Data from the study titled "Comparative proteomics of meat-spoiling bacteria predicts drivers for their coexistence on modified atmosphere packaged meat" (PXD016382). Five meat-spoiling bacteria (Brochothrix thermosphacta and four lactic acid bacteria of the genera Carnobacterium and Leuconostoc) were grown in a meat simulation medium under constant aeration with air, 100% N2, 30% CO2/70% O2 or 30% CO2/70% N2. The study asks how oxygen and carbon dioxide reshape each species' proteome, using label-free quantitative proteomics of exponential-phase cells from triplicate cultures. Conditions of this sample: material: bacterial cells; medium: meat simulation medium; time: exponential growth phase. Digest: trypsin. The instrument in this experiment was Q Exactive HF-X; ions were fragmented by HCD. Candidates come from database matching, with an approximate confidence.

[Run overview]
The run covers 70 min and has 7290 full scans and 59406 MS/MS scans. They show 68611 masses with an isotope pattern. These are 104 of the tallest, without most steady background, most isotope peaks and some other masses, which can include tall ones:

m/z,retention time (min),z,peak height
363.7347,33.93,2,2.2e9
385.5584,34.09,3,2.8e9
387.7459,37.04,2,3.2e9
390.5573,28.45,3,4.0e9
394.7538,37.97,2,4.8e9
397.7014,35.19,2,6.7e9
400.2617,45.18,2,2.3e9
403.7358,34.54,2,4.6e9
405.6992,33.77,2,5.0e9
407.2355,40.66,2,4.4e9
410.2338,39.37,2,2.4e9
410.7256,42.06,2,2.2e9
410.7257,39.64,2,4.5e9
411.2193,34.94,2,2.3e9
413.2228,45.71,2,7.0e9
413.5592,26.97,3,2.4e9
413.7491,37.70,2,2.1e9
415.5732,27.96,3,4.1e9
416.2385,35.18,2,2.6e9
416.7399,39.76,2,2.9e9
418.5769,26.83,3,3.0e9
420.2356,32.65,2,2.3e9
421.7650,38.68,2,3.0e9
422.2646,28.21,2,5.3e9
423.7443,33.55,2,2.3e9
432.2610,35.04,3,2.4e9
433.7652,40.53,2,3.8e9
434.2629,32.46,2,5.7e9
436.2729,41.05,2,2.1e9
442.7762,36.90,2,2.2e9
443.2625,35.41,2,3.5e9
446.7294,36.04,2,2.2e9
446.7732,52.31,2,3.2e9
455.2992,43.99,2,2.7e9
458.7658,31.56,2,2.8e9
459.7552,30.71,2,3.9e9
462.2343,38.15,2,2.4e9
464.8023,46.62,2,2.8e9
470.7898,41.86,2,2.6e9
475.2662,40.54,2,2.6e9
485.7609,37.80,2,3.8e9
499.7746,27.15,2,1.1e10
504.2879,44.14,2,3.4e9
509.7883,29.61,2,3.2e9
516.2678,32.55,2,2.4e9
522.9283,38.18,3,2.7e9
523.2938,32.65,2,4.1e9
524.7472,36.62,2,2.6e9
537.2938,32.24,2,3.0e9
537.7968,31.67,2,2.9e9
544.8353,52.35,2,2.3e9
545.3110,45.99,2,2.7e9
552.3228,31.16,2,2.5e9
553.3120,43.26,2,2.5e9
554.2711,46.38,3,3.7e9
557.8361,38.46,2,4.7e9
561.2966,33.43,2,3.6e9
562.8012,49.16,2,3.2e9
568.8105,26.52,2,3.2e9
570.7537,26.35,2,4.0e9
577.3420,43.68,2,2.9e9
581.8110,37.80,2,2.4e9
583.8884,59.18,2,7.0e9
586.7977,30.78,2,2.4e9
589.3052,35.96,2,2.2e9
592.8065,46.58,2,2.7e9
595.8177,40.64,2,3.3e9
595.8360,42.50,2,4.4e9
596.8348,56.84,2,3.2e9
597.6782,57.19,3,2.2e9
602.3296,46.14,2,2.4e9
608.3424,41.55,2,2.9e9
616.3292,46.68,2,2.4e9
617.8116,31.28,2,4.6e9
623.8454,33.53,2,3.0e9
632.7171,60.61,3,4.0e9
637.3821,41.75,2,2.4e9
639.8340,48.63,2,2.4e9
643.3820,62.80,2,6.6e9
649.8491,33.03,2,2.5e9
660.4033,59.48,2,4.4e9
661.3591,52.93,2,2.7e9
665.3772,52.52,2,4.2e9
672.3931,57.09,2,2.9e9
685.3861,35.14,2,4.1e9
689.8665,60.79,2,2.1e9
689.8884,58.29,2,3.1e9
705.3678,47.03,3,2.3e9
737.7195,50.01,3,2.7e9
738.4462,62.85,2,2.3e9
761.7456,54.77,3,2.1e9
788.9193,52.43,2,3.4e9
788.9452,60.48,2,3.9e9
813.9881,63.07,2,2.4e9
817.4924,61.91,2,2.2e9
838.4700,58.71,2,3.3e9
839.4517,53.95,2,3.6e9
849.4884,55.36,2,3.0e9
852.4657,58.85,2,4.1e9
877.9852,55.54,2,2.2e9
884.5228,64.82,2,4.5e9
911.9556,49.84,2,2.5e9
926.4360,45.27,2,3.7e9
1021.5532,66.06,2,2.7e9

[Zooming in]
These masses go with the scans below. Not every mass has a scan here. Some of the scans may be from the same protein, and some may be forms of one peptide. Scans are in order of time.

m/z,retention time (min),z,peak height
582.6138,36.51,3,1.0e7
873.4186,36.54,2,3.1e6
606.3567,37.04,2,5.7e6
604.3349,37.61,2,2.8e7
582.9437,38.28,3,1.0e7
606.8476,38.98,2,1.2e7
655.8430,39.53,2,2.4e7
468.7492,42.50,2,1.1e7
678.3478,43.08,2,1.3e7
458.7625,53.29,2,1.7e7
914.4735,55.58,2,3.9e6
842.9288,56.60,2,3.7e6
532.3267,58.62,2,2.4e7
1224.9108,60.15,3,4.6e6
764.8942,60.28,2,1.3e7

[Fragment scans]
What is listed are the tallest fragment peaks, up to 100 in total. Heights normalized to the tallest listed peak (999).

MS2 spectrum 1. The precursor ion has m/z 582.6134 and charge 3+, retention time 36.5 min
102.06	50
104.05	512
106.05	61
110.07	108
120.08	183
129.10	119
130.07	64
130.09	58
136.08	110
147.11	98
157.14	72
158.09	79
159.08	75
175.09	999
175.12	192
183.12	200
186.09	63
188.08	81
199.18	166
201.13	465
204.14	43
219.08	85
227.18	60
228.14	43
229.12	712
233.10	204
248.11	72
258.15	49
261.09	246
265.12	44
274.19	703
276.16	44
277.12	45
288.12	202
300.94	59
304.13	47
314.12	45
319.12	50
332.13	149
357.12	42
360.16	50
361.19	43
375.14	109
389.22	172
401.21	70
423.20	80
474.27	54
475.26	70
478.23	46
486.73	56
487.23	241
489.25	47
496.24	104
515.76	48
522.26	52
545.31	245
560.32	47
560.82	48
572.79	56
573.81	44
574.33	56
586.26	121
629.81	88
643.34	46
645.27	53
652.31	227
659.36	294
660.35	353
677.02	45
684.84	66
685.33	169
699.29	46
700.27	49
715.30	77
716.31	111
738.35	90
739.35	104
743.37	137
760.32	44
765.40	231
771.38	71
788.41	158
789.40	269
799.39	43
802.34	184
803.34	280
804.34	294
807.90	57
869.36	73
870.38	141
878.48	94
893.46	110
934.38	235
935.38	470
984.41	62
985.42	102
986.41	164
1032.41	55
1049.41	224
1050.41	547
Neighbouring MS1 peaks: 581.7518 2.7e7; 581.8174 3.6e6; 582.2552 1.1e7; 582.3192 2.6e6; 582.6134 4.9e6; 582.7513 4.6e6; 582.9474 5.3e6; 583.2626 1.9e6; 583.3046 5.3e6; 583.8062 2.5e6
Assigned peaks:
102.06,imm E
104.05,imm M
110.07,imm H
120.08,imm F
158.09,y(1)-NH3
175.12,y(1)
233.10,a(2)
261.09,b(2)
360.16,b(3)
474.27,y(4)
515.76,y(9)++
572.79,y(11)++
629.81,y(12)++
684.84,y(13)-H2O++
685.33,y(13)-NH3++
699.29,b(7)-NH3
716.31,b(7)
743.37,y(14)++
799.39,y(15)-NH3++
807.90,y(15)++
893.46,y(8)
Peptide call: MEVQNGGHGTNFGIER
How sure: firm, 99%
Source protein: DUF2479 domain-containing protein (CNY62_01455, A0A1D2L706)
Probable co-eluting peptide: TGEILYQGER (2+, m/z 583.31): b(2) 159.08, b(3) 288.12, y(3) 361.19, b(4) 401.21, y(4) 489.25, y(5) 652.31, y(6) 765.40, y(7) 878.48

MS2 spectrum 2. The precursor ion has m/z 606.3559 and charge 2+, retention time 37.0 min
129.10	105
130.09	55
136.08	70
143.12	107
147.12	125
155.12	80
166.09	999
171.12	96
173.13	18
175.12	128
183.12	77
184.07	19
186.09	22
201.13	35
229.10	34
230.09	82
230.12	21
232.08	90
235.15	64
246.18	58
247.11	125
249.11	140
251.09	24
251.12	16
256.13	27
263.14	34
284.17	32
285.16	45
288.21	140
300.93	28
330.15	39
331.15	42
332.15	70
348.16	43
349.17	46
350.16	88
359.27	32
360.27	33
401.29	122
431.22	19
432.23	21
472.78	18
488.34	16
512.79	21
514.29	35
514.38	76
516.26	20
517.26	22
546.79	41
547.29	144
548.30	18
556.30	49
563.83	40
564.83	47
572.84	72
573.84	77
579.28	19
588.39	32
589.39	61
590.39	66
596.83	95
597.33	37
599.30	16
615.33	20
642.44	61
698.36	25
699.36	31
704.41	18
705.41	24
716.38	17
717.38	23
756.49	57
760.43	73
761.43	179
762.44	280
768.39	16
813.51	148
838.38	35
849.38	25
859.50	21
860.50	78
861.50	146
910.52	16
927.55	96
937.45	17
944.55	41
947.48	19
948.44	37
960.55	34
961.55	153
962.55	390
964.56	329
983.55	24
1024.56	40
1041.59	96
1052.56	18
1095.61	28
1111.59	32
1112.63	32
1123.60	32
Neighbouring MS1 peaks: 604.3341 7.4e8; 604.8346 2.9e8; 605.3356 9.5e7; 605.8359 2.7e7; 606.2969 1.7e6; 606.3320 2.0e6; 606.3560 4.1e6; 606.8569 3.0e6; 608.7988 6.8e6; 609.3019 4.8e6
Assigned peaks:
143.12,a(2)
171.12,b(2)
175.12,y(1)
285.16,b(3)
288.21,y(2)
401.29,y(3)
512.79,y(9)-NH3++
514.38,y(4)
548.30,y(10)-NH3++
642.44,y(5)
756.49,y(6)
813.51,y(7)
910.52,y(8)-NH3
927.55,y(8)
1024.56,y(9)-NH3
1041.59,y(9)
1095.61,y(10)-NH3
1112.63,y(10)
Peptide call: VANNGNQIIIR
How sure: firm, 99%
Source protein: DUF2479 domain-containing protein (CNY62_01455, A0A1D2L706)

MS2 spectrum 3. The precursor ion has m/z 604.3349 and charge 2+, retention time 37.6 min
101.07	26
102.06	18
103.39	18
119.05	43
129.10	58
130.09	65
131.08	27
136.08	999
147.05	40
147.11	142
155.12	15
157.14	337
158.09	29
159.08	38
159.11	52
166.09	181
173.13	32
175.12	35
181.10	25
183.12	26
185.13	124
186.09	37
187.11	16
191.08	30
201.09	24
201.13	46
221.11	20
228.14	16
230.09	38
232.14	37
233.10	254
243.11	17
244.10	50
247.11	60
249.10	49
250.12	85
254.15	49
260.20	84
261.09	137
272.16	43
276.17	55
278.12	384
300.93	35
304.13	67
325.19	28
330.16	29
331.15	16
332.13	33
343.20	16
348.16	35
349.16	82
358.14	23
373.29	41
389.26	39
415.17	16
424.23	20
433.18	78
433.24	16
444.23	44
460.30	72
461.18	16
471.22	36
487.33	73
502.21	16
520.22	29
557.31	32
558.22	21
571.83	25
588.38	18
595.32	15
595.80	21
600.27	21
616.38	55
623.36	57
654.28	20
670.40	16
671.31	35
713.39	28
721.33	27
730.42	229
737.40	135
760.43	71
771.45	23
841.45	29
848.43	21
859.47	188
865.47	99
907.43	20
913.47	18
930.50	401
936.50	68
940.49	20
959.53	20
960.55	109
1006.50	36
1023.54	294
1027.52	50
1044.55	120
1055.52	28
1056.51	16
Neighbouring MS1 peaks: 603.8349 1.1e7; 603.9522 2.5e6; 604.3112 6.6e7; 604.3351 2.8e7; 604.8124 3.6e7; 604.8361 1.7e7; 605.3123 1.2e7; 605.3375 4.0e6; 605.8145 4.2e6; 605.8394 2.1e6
Assigned peaks:
101.07,imm Q
136.08,imm Y
157.14,a(2)
158.09,y(1)-NH3
175.12,y(1)
185.13,b(2)
254.15,b(3)-H2O
272.16,b(3)
276.17,y(2)
325.19,b(4)-H2O
343.20,b(4)
349.16,internal-NYA
389.26,y(3)
424.23,y(7)-H2O++
433.24,y(7)++
460.30,y(4)
623.36,y(5)
737.40,y(6)
848.43,y(7)-NH3
865.47,y(7)
936.50,y(8)
1023.54,y(9)
Peptide call: AISAQNYAITR
How sure: firm, 99%
Source protein: DUF2479 domain-containing protein (CNY62_01455, A0A1D2L706)
Probable co-eluting peptide: VM[+15.9949]TVGDTQLVK (2+, m/z 603.83): y(1) 147.11, b(2) 247.11, b(3) 348.16, y(4) 487.33, y(5) 588.38, y(7) 760.43, y(9) 960.55

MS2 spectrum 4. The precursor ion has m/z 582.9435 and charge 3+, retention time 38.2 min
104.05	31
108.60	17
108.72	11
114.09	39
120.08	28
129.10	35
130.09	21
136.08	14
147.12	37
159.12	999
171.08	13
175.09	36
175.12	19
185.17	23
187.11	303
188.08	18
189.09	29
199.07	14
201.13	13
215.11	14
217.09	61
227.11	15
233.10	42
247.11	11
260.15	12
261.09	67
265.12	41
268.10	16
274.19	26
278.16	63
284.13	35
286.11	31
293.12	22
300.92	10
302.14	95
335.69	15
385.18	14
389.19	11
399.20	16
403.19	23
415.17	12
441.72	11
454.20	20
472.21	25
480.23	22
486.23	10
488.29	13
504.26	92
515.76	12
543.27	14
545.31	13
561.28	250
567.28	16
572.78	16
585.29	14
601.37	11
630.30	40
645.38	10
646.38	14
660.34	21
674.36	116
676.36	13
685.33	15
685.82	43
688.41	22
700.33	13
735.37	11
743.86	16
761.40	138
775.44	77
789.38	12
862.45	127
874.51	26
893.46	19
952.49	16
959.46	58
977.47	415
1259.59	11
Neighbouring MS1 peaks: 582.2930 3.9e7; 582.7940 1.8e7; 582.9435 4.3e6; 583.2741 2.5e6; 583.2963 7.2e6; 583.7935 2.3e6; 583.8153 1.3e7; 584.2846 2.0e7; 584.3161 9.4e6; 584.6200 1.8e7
Compared with scan 1, this peptide measures about 0.99 Da heavier. The peaks in common include scan 1's b(2), y(1), y(8), y(9)++ and y(11)++. Moved by the same mass, divided by the ion's charge: that scan's y(12)++ to 630.30, y(14)++ to 743.86.
Assigned peaks:
104.05,imm M
120.08,imm F
175.12,y(1)
233.10,a(2)
261.09,b(2)
515.76,y(9)++
572.78,y(11)++
630.30,y(12)++
685.33,y(13)-H2O++
685.82,y(13)-NH3++
743.86,y(14)++
893.46,y(8)
1259.59,y(12)
Peptide call: MEVQN[+0.9840]GGHGTNFGIER
How sure: fair, 75%
Source protein: DUF2479 domain-containing protein (CNY62_01455, A0A1D2L706), if the peptide is right

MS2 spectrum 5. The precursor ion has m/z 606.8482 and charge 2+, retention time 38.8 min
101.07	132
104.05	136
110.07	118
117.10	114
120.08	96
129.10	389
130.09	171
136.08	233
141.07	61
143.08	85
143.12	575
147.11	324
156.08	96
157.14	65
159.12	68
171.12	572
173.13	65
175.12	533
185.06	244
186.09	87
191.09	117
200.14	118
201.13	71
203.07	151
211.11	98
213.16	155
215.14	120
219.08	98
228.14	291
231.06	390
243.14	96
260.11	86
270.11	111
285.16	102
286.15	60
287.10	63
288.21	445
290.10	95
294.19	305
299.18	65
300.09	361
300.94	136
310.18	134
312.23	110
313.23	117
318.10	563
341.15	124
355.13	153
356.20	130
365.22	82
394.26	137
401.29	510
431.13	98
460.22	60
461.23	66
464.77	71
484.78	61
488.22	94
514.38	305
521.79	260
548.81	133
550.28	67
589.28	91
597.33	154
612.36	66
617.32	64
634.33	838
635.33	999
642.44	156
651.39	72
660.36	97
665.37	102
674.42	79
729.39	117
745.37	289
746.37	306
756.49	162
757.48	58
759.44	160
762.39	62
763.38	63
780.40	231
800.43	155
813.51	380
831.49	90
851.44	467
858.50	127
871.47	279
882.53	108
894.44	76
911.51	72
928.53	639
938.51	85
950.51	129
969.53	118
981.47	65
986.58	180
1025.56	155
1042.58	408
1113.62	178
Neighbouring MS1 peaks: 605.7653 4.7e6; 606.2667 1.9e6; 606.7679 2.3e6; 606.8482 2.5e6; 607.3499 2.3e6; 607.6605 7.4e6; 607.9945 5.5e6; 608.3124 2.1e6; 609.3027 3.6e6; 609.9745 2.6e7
Relative to scan 2, the neutral mass is about 0.98 Da heavier. The peaks in common include that scan's b(3), y(1), y(2), y(3), y(4), y(5), y(6) and y(7). Moved by the same mass: that scan's y(8) to 928.53, y(9) to 1042.58, y(10) to 1113.62.
Assigned peaks:
101.07,imm Q
143.12,a(2)
171.12,b(2)
175.12,y(1)
285.16,b(3)
287.10,internal-NN[+0.9840]G
288.21,y(2)
356.20,internal-NQI
401.29,y(3)
464.77,y(8)++
514.38,y(4)
521.79,y(9)++
642.44,y(5)
756.49,y(6)
813.51,y(7)
911.51,y(8)-NH3
928.53,y(8)
1025.56,y(9)-NH3
1042.58,y(9)
1113.62,y(10)
Peptide call: VANN[+0.9840]GNQIIIR
How sure: firm, 99%
Source protein: DUF2479 domain-containing protein (CNY62_01455, A0A1D2L706)

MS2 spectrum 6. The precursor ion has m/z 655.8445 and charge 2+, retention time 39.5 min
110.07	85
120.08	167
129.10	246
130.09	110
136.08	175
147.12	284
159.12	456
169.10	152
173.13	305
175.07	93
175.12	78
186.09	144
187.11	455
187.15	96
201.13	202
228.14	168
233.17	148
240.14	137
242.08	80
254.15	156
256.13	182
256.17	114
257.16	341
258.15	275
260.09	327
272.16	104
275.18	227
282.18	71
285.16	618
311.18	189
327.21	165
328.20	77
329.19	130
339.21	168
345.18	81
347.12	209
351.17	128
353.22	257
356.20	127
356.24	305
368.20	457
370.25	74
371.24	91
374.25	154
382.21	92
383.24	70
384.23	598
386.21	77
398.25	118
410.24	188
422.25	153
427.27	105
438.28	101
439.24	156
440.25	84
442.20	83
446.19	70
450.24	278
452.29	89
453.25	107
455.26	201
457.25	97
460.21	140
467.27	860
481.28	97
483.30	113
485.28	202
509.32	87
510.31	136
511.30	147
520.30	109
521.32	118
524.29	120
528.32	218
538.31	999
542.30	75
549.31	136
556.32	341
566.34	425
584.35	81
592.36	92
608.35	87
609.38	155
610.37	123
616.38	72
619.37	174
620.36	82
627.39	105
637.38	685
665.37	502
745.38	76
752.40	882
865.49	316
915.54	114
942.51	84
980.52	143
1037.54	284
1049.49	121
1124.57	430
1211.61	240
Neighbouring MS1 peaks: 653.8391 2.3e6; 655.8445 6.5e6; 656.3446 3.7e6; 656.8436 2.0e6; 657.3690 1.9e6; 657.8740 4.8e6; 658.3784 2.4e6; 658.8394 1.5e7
Assigned peaks:
120.08,imm F
129.10,y(1)-H2O
130.09,y(1)-NH3
147.12,y(1)
159.12,a(2)
169.10,b(2)-H2O
187.11,b(2)
242.08,internal-SGD-H2O
256.13,b(3)-H2O
257.16,y(2)-H2O
258.15,y(2)-NH3
260.09,internal-SGD
275.18,y(2)
345.18,internal-LSGS
347.12,internal-SSGD
356.24,y(3)-H2O
374.25,y(3)
446.19,b(5)
521.32,y(4)
608.35,y(5)
665.37,y(6)
752.40,y(7)
865.49,y(8)
980.52,y(9)
1037.54,y(10)
1124.57,y(11)
1211.61,y(12)
Peptide call: VSSGDLSGSFVQK
How sure: firm, 99%
Source protein: DUF2479 domain-containing protein (CNY62_01455, A0A1D2L706)

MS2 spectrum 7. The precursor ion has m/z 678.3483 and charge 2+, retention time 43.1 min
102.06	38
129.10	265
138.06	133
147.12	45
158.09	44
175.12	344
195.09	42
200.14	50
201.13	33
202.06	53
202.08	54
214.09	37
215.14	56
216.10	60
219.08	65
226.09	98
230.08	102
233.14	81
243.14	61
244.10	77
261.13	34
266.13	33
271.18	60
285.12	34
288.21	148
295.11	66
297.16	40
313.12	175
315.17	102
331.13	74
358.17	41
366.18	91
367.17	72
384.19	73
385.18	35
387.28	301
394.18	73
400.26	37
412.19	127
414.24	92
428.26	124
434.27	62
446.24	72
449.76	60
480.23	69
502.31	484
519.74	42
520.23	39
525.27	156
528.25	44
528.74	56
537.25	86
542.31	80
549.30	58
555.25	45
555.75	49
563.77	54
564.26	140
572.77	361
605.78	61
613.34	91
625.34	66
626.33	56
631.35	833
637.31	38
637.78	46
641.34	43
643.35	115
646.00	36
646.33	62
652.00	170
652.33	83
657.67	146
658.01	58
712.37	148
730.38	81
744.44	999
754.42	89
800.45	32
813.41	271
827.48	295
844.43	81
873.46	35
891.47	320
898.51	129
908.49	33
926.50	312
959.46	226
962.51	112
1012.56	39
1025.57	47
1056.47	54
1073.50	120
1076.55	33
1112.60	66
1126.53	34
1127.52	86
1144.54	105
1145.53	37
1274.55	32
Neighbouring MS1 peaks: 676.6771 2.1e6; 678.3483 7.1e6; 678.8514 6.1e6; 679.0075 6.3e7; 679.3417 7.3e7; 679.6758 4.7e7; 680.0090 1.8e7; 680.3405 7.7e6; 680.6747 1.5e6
Assigned peaks:
102.06,a(1)
129.10,y(1)-H2O
147.12,y(1)
216.10,a(2)
226.09,b(2)-H2O
244.10,b(2)
313.12,b(3)-H2O
331.13,b(3)
412.19,b(4)-H2O
434.27,y(4)
525.27,b(5)-H2O
549.30,y(5)
626.33,b(6)-H2O
712.37,y(6)
813.41,y(7)
908.49,y(8)-H2O
926.50,y(8)
1025.57,y(9)
1112.60,y(10)
Peptide call: ENSVLTYDSSLK
How sure: firm, 99%
Source protein: DUF2479 domain-containing protein (CNY62_01455, A0A1D2L706)
Probable co-eluting peptide: KADLNTSNDNAM[+15.9949]LEDVIR (3+, m/z 679.01): y(1) 175.12, b(2) 200.14, y(2) 288.21, b(3) 315.17, y(3) 387.28, b(4) 428.26, y(4) 502.31, b(5) 542.31, y(5) 631.35, b(6) 643.35, b(7) 730.38, y(6) 744.44, b(8) 844.43, y(7) 891.47, b(9) 959.46, y(8) 962.51, b(10) 1073.50, y(9) 1076.55, b(11) 1144.54

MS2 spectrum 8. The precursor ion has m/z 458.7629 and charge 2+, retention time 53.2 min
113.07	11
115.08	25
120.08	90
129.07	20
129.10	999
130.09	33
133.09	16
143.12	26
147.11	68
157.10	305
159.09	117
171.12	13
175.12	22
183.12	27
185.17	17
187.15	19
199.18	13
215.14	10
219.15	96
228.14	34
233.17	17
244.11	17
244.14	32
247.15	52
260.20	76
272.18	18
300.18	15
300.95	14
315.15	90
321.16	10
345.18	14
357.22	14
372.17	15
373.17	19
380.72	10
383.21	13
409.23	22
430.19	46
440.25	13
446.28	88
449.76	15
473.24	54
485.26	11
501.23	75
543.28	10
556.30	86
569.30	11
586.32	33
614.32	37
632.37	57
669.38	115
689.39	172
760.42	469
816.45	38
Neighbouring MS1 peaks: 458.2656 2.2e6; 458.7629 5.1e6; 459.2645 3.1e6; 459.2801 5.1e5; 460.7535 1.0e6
Assigned peaks:
129.07,internal-AG
129.10,a(2)
130.09,y(1)-NH3
143.12,internal-VA-CO
147.11,y(1)
157.10,b(2)
159.09,imm W
171.12,internal-VA
228.14,b(3)
244.11,internal-GW
260.20,y(2)
315.15,internal-AGW
345.18,internal-WW-CO
373.17,internal-WW
380.72,y(6)++
430.19,internal-GWW
446.28,y(3)
449.76,p-H2O++
501.23,internal-AGWW
543.28,internal-GWWL
632.37,y(4)
689.39,y(5)
760.42,y(6)
Peptide call: GVAGWWLK
How sure: firm, 99%
Source protein: DUF2479 domain-containing protein (CNY62_01455, A0A1D2L706)

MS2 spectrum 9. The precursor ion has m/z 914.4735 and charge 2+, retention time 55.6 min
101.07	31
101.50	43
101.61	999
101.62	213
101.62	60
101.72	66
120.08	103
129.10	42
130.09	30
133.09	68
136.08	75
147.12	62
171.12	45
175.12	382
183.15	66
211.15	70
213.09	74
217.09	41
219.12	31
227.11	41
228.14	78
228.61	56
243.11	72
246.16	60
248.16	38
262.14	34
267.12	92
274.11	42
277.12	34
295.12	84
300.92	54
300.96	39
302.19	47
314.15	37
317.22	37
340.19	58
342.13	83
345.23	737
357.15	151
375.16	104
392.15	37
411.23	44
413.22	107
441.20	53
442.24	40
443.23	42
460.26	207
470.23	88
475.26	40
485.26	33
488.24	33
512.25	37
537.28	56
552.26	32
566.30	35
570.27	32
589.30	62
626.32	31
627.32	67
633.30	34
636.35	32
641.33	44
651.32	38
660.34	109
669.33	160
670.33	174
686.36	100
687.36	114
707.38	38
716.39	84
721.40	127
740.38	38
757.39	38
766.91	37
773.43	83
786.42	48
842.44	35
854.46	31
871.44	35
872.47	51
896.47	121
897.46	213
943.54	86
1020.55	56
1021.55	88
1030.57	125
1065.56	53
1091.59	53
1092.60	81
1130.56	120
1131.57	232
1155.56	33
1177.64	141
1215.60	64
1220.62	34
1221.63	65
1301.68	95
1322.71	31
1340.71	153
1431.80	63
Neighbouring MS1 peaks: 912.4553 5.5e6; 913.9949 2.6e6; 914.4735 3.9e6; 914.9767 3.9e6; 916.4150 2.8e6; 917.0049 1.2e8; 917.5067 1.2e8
Assigned peaks:
120.08,imm F
129.10,y(1)-H2O
130.09,y(1)-NH3
136.08,imm Y
147.12,y(1)
217.09,b(2)
262.14,y(2)
274.11,b(3)
357.15,b(4)-H2O
375.16,b(4)
470.23,b(5)-H2O
475.26,y(4)
488.24,b(5)
589.30,y(5)
633.30,b(6)-H2O
660.34,y(6)
773.43,y(7)
943.54,y(9)
1030.57,y(10)
1177.64,y(11)
1221.63,b(12)-H2O
1340.71,y(12)
Peptide call: TDGTIYFSGIIANNVDK
How sure: firm, 99%
Source protein: DUF2479 domain-containing protein (CNY62_01455, A0A1D2L706)
Probable co-eluting peptide: VANQIGIPYYAVNFEK (2+, m/z 913.49): b(2) 171.12, b(4) 413.22, y(4) 537.28, y(5) 636.35, y(9) 1130.56

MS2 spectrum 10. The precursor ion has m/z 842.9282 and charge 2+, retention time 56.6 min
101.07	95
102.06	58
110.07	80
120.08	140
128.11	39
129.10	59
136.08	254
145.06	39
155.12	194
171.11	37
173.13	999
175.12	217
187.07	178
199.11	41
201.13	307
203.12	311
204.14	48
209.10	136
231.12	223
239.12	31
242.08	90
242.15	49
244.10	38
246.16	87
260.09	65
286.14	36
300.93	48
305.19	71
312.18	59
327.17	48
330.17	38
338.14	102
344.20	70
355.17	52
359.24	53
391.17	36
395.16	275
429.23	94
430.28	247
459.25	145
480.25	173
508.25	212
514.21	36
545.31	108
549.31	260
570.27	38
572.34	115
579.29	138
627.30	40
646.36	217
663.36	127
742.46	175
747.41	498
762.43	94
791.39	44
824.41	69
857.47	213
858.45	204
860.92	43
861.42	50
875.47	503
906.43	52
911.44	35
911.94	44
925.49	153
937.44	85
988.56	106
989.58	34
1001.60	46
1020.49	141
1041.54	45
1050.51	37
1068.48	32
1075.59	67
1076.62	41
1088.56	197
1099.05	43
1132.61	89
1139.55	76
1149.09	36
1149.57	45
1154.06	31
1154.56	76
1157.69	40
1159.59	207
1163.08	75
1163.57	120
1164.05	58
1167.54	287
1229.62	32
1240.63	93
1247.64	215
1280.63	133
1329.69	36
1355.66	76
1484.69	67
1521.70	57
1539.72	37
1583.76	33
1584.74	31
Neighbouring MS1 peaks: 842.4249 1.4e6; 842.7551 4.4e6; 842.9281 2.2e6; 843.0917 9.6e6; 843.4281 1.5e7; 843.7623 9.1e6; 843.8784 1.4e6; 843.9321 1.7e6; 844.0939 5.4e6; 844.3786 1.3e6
Assigned peaks:
102.06,a(1)
120.08,imm F
129.10,y(1)-H2O
136.08,imm Y
199.11,a(2)
204.14,y(2)
209.10,b(2)-H2O
242.15,internal-GLA
305.19,y(3)
338.14,b(3)-H2O
395.16,b(4)-H2O
508.25,b(5)-H2O
549.31,y(5)
579.29,b(6)-H2O
663.36,y(6)
762.43,y(7)
925.49,y(8)
1088.56,y(9)
1159.59,y(10)
1521.70,b(14)-NH3
Peptide call: EPEGLAYYVNPFTGK
How sure: firm, 99%
Source protein: DUF2479 domain-containing protein (CNY62_01455, A0A1D2L706)

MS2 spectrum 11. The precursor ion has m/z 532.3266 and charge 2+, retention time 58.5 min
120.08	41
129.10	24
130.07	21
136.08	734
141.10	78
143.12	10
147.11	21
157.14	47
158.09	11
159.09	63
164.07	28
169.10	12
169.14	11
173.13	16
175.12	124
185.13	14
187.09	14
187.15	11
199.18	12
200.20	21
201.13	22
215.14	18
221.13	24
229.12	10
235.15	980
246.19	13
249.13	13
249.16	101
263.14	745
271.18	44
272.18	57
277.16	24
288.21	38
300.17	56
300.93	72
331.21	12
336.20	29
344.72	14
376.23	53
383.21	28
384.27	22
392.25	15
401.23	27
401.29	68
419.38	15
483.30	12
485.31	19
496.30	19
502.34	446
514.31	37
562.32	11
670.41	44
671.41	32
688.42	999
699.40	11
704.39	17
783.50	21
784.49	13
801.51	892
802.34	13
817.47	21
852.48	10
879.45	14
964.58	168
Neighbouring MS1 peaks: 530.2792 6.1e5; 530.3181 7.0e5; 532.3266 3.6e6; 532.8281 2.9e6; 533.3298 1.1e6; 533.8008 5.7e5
Assigned peaks:
136.08,imm Y
158.09,y(1)-NH3
159.09,imm W
175.12,y(1)
187.15,internal-TI-CO
215.14,internal-TI
235.15,a(2)
249.16,internal-YI-CO
263.14,b(2)
271.18,y(2)-NH3
272.18,internal-IW-CO
277.16,internal-YI
288.21,y(2)
300.17,internal-IW
336.20,y(5)-NH3++
344.72,y(5)++
376.23,b(3)
383.21,internal-IWT-H2O
384.27,y(3)-NH3
392.25,y(6)-H2O++
401.23,internal-IWT
401.29,y(3)
485.31,y(4)-NH3
502.34,y(4)
514.31,internal-IWTI
562.32,b(4)
670.41,y(5)-H2O
688.42,y(5)
783.50,y(6)-H2O
801.51,y(6)
964.58,y(7)
Peptide call: VYIWTIIR
How sure: firm, 99%
Source protein: DUF2479 domain-containing protein (CNY62_01455, A0A1D2L706)

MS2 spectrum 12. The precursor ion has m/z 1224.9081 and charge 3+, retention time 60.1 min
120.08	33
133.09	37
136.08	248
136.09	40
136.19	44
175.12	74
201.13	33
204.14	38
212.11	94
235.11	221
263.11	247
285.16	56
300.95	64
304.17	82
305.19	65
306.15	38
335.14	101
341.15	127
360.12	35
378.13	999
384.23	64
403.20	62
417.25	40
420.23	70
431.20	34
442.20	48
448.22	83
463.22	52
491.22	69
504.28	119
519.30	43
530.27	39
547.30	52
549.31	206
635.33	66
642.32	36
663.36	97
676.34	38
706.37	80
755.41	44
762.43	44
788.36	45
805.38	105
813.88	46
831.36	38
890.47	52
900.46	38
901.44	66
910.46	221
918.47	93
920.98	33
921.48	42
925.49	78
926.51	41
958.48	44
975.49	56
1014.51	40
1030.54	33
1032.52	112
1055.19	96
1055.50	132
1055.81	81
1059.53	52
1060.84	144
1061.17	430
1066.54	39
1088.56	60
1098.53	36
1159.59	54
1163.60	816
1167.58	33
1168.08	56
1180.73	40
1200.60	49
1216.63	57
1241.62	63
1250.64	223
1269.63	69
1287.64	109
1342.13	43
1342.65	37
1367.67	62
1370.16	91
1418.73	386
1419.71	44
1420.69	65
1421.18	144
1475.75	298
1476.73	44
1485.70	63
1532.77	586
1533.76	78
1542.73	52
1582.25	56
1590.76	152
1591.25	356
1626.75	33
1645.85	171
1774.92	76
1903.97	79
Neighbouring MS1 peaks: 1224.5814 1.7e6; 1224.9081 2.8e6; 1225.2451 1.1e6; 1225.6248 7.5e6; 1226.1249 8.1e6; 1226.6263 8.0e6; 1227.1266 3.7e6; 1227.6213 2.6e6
Assigned peaks:
120.08,imm F
136.08,imm Y
204.14,y(2)
235.11,a(2)
263.11,b(2)
305.19,y(3)
306.15,internal-FTG
341.15,internal-PNE
360.12,b(3)-H2O
378.13,b(3)
403.20,internal-PFTG
442.20,internal-PNET
463.22,a(4)
491.22,b(4)
549.31,y(5)
663.36,y(6)
762.43,y(7)
831.36,b(7)
920.98,y(16)++
921.48,y(16)++ isotope
925.49,y(8)
1059.53,y(18)++
1088.56,y(9)
1159.59,y(10)
1167.58,y(20)++
1168.08,y(20)++ isotope
1342.13,y(23)++
1421.18,y(25)++
1485.70,y(26)++
1542.73,y(27)++
1582.25,y(28)-H2O++
1591.25,y(28)++
Peptide call: DFDLPNETGSN[+0.9840]FTDNYREPEGLAYYVNPFTGK picked at isotope +1
How sure: fair, 70%
Could also be: DFDLPNETGSNFTDN[+0.9840]YREPEGLAYYVNPFTGK picked at isotope +1 [speculative, 10%]; DFDLPNETGSNFTDNYREPEGLAYYVNPFTGK picked at isotope +2 [speculative, 5%]
The 1 Da shift has two readings: isotope or deamidation.
Source protein: DUF2479 domain-containing protein (CNY62_01455, A0A1D2L706)

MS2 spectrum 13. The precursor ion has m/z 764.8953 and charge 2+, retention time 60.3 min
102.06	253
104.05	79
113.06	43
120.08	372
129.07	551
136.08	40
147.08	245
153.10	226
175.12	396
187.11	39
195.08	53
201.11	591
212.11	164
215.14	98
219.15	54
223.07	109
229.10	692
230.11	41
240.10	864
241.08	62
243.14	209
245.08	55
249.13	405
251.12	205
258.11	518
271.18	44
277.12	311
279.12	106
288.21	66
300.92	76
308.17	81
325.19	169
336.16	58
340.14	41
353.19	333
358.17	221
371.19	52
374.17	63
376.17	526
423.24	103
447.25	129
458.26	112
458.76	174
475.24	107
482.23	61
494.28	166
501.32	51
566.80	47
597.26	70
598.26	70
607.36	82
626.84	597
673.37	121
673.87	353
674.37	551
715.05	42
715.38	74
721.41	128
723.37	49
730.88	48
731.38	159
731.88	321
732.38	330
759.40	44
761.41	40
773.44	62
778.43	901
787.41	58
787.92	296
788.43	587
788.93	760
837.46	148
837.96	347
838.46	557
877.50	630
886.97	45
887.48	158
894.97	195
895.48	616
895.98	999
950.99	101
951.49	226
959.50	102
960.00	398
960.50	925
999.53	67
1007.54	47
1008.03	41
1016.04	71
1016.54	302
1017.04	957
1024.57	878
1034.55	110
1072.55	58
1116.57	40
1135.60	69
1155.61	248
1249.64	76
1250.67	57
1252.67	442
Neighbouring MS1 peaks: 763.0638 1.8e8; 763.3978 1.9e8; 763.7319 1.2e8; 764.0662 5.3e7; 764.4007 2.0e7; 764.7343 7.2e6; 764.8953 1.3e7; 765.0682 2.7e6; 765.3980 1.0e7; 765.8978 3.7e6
Assigned peaks:
102.06,imm E
104.05,imm M
120.08,imm F
175.12,y(1)
249.13,a(2)
277.12,b(2)
374.17,b(3)
376.17,internal-PMF
423.24,y(3)
475.24,internal-PMFV
494.28,y(4)
607.36,y(5)
626.84,y(11)++
721.41,y(6)
761.41,y(7)-NH3
778.43,y(7)
877.50,y(8)
1007.54,y(9)-NH3
1024.57,y(9)
1155.61,y(10)
1252.67,y(11)
Peptide call: FEPMFVGNLATFR
How sure: firm, 99%
Source protein: DUF2479 domain-containing protein (CNY62_01455, A0A1D2L706)

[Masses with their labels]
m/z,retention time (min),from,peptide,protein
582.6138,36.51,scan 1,MEVQNGGHGTNFGIER,DUF2479 domain-containing protein (A0A1D2L706)
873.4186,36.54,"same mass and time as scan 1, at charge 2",MEVQNGGHGTNFGIER,DUF2479 domain-containing protein (A0A1D2L706)
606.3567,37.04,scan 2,VANNGNQIIIR,DUF2479 domain-containing protein (A0A1D2L706)
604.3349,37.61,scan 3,AISAQNYAITR,DUF2479 domain-containing protein (A0A1D2L706)
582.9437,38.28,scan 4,MEVQN[+0.9840]GGHGTNFGIER (uncertain),"DUF2479 domain-containing protein (A0A1D2L706), if the peptide is right"
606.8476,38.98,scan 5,VANN[+0.9840]GNQIIIR,DUF2479 domain-containing protein (A0A1D2L706)
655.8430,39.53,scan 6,VSSGDLSGSFVQK,DUF2479 domain-containing protein (A0A1D2L706)
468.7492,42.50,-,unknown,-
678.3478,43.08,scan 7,ENSVLTYDSSLK,DUF2479 domain-containing protein (A0A1D2L706)
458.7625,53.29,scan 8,GVAGWWLK,DUF2479 domain-containing protein (A0A1D2L706)
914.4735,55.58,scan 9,TDGTIYFSGIIANNVDK,DUF2479 domain-containing protein (A0A1D2L706)
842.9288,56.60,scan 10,EPEGLAYYVNPFTGK,DUF2479 domain-containing protein (A0A1D2L706)
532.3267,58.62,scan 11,VYIWTIIR,DUF2479 domain-containing protein (A0A1D2L706)
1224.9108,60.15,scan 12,DFDLPNETGSN[+0.9840]FTDNYREPEGLAYYVNPFTGK picked at isotope +1 (uncertain),DUF2479 domain-containing protein (A0A1D2L706)
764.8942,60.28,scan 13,FEPMFVGNLATFR,DUF2479 domain-containing protein (A0A1D2L706)

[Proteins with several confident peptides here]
- Scans 1, 2, 3, 5, 6, 7, 8, 9, 10, 11, 12 and 13: 11 peptides of DUF2479 domain-containing protein (CNY62_01455, A0A1D2L706). These scans cover residues 217-229, 274-289, 294-301, 316-327, 429-460, 496-506, 643-663, 714-724 and 768-784 of its 797 residues. Scan 4 may belong here too.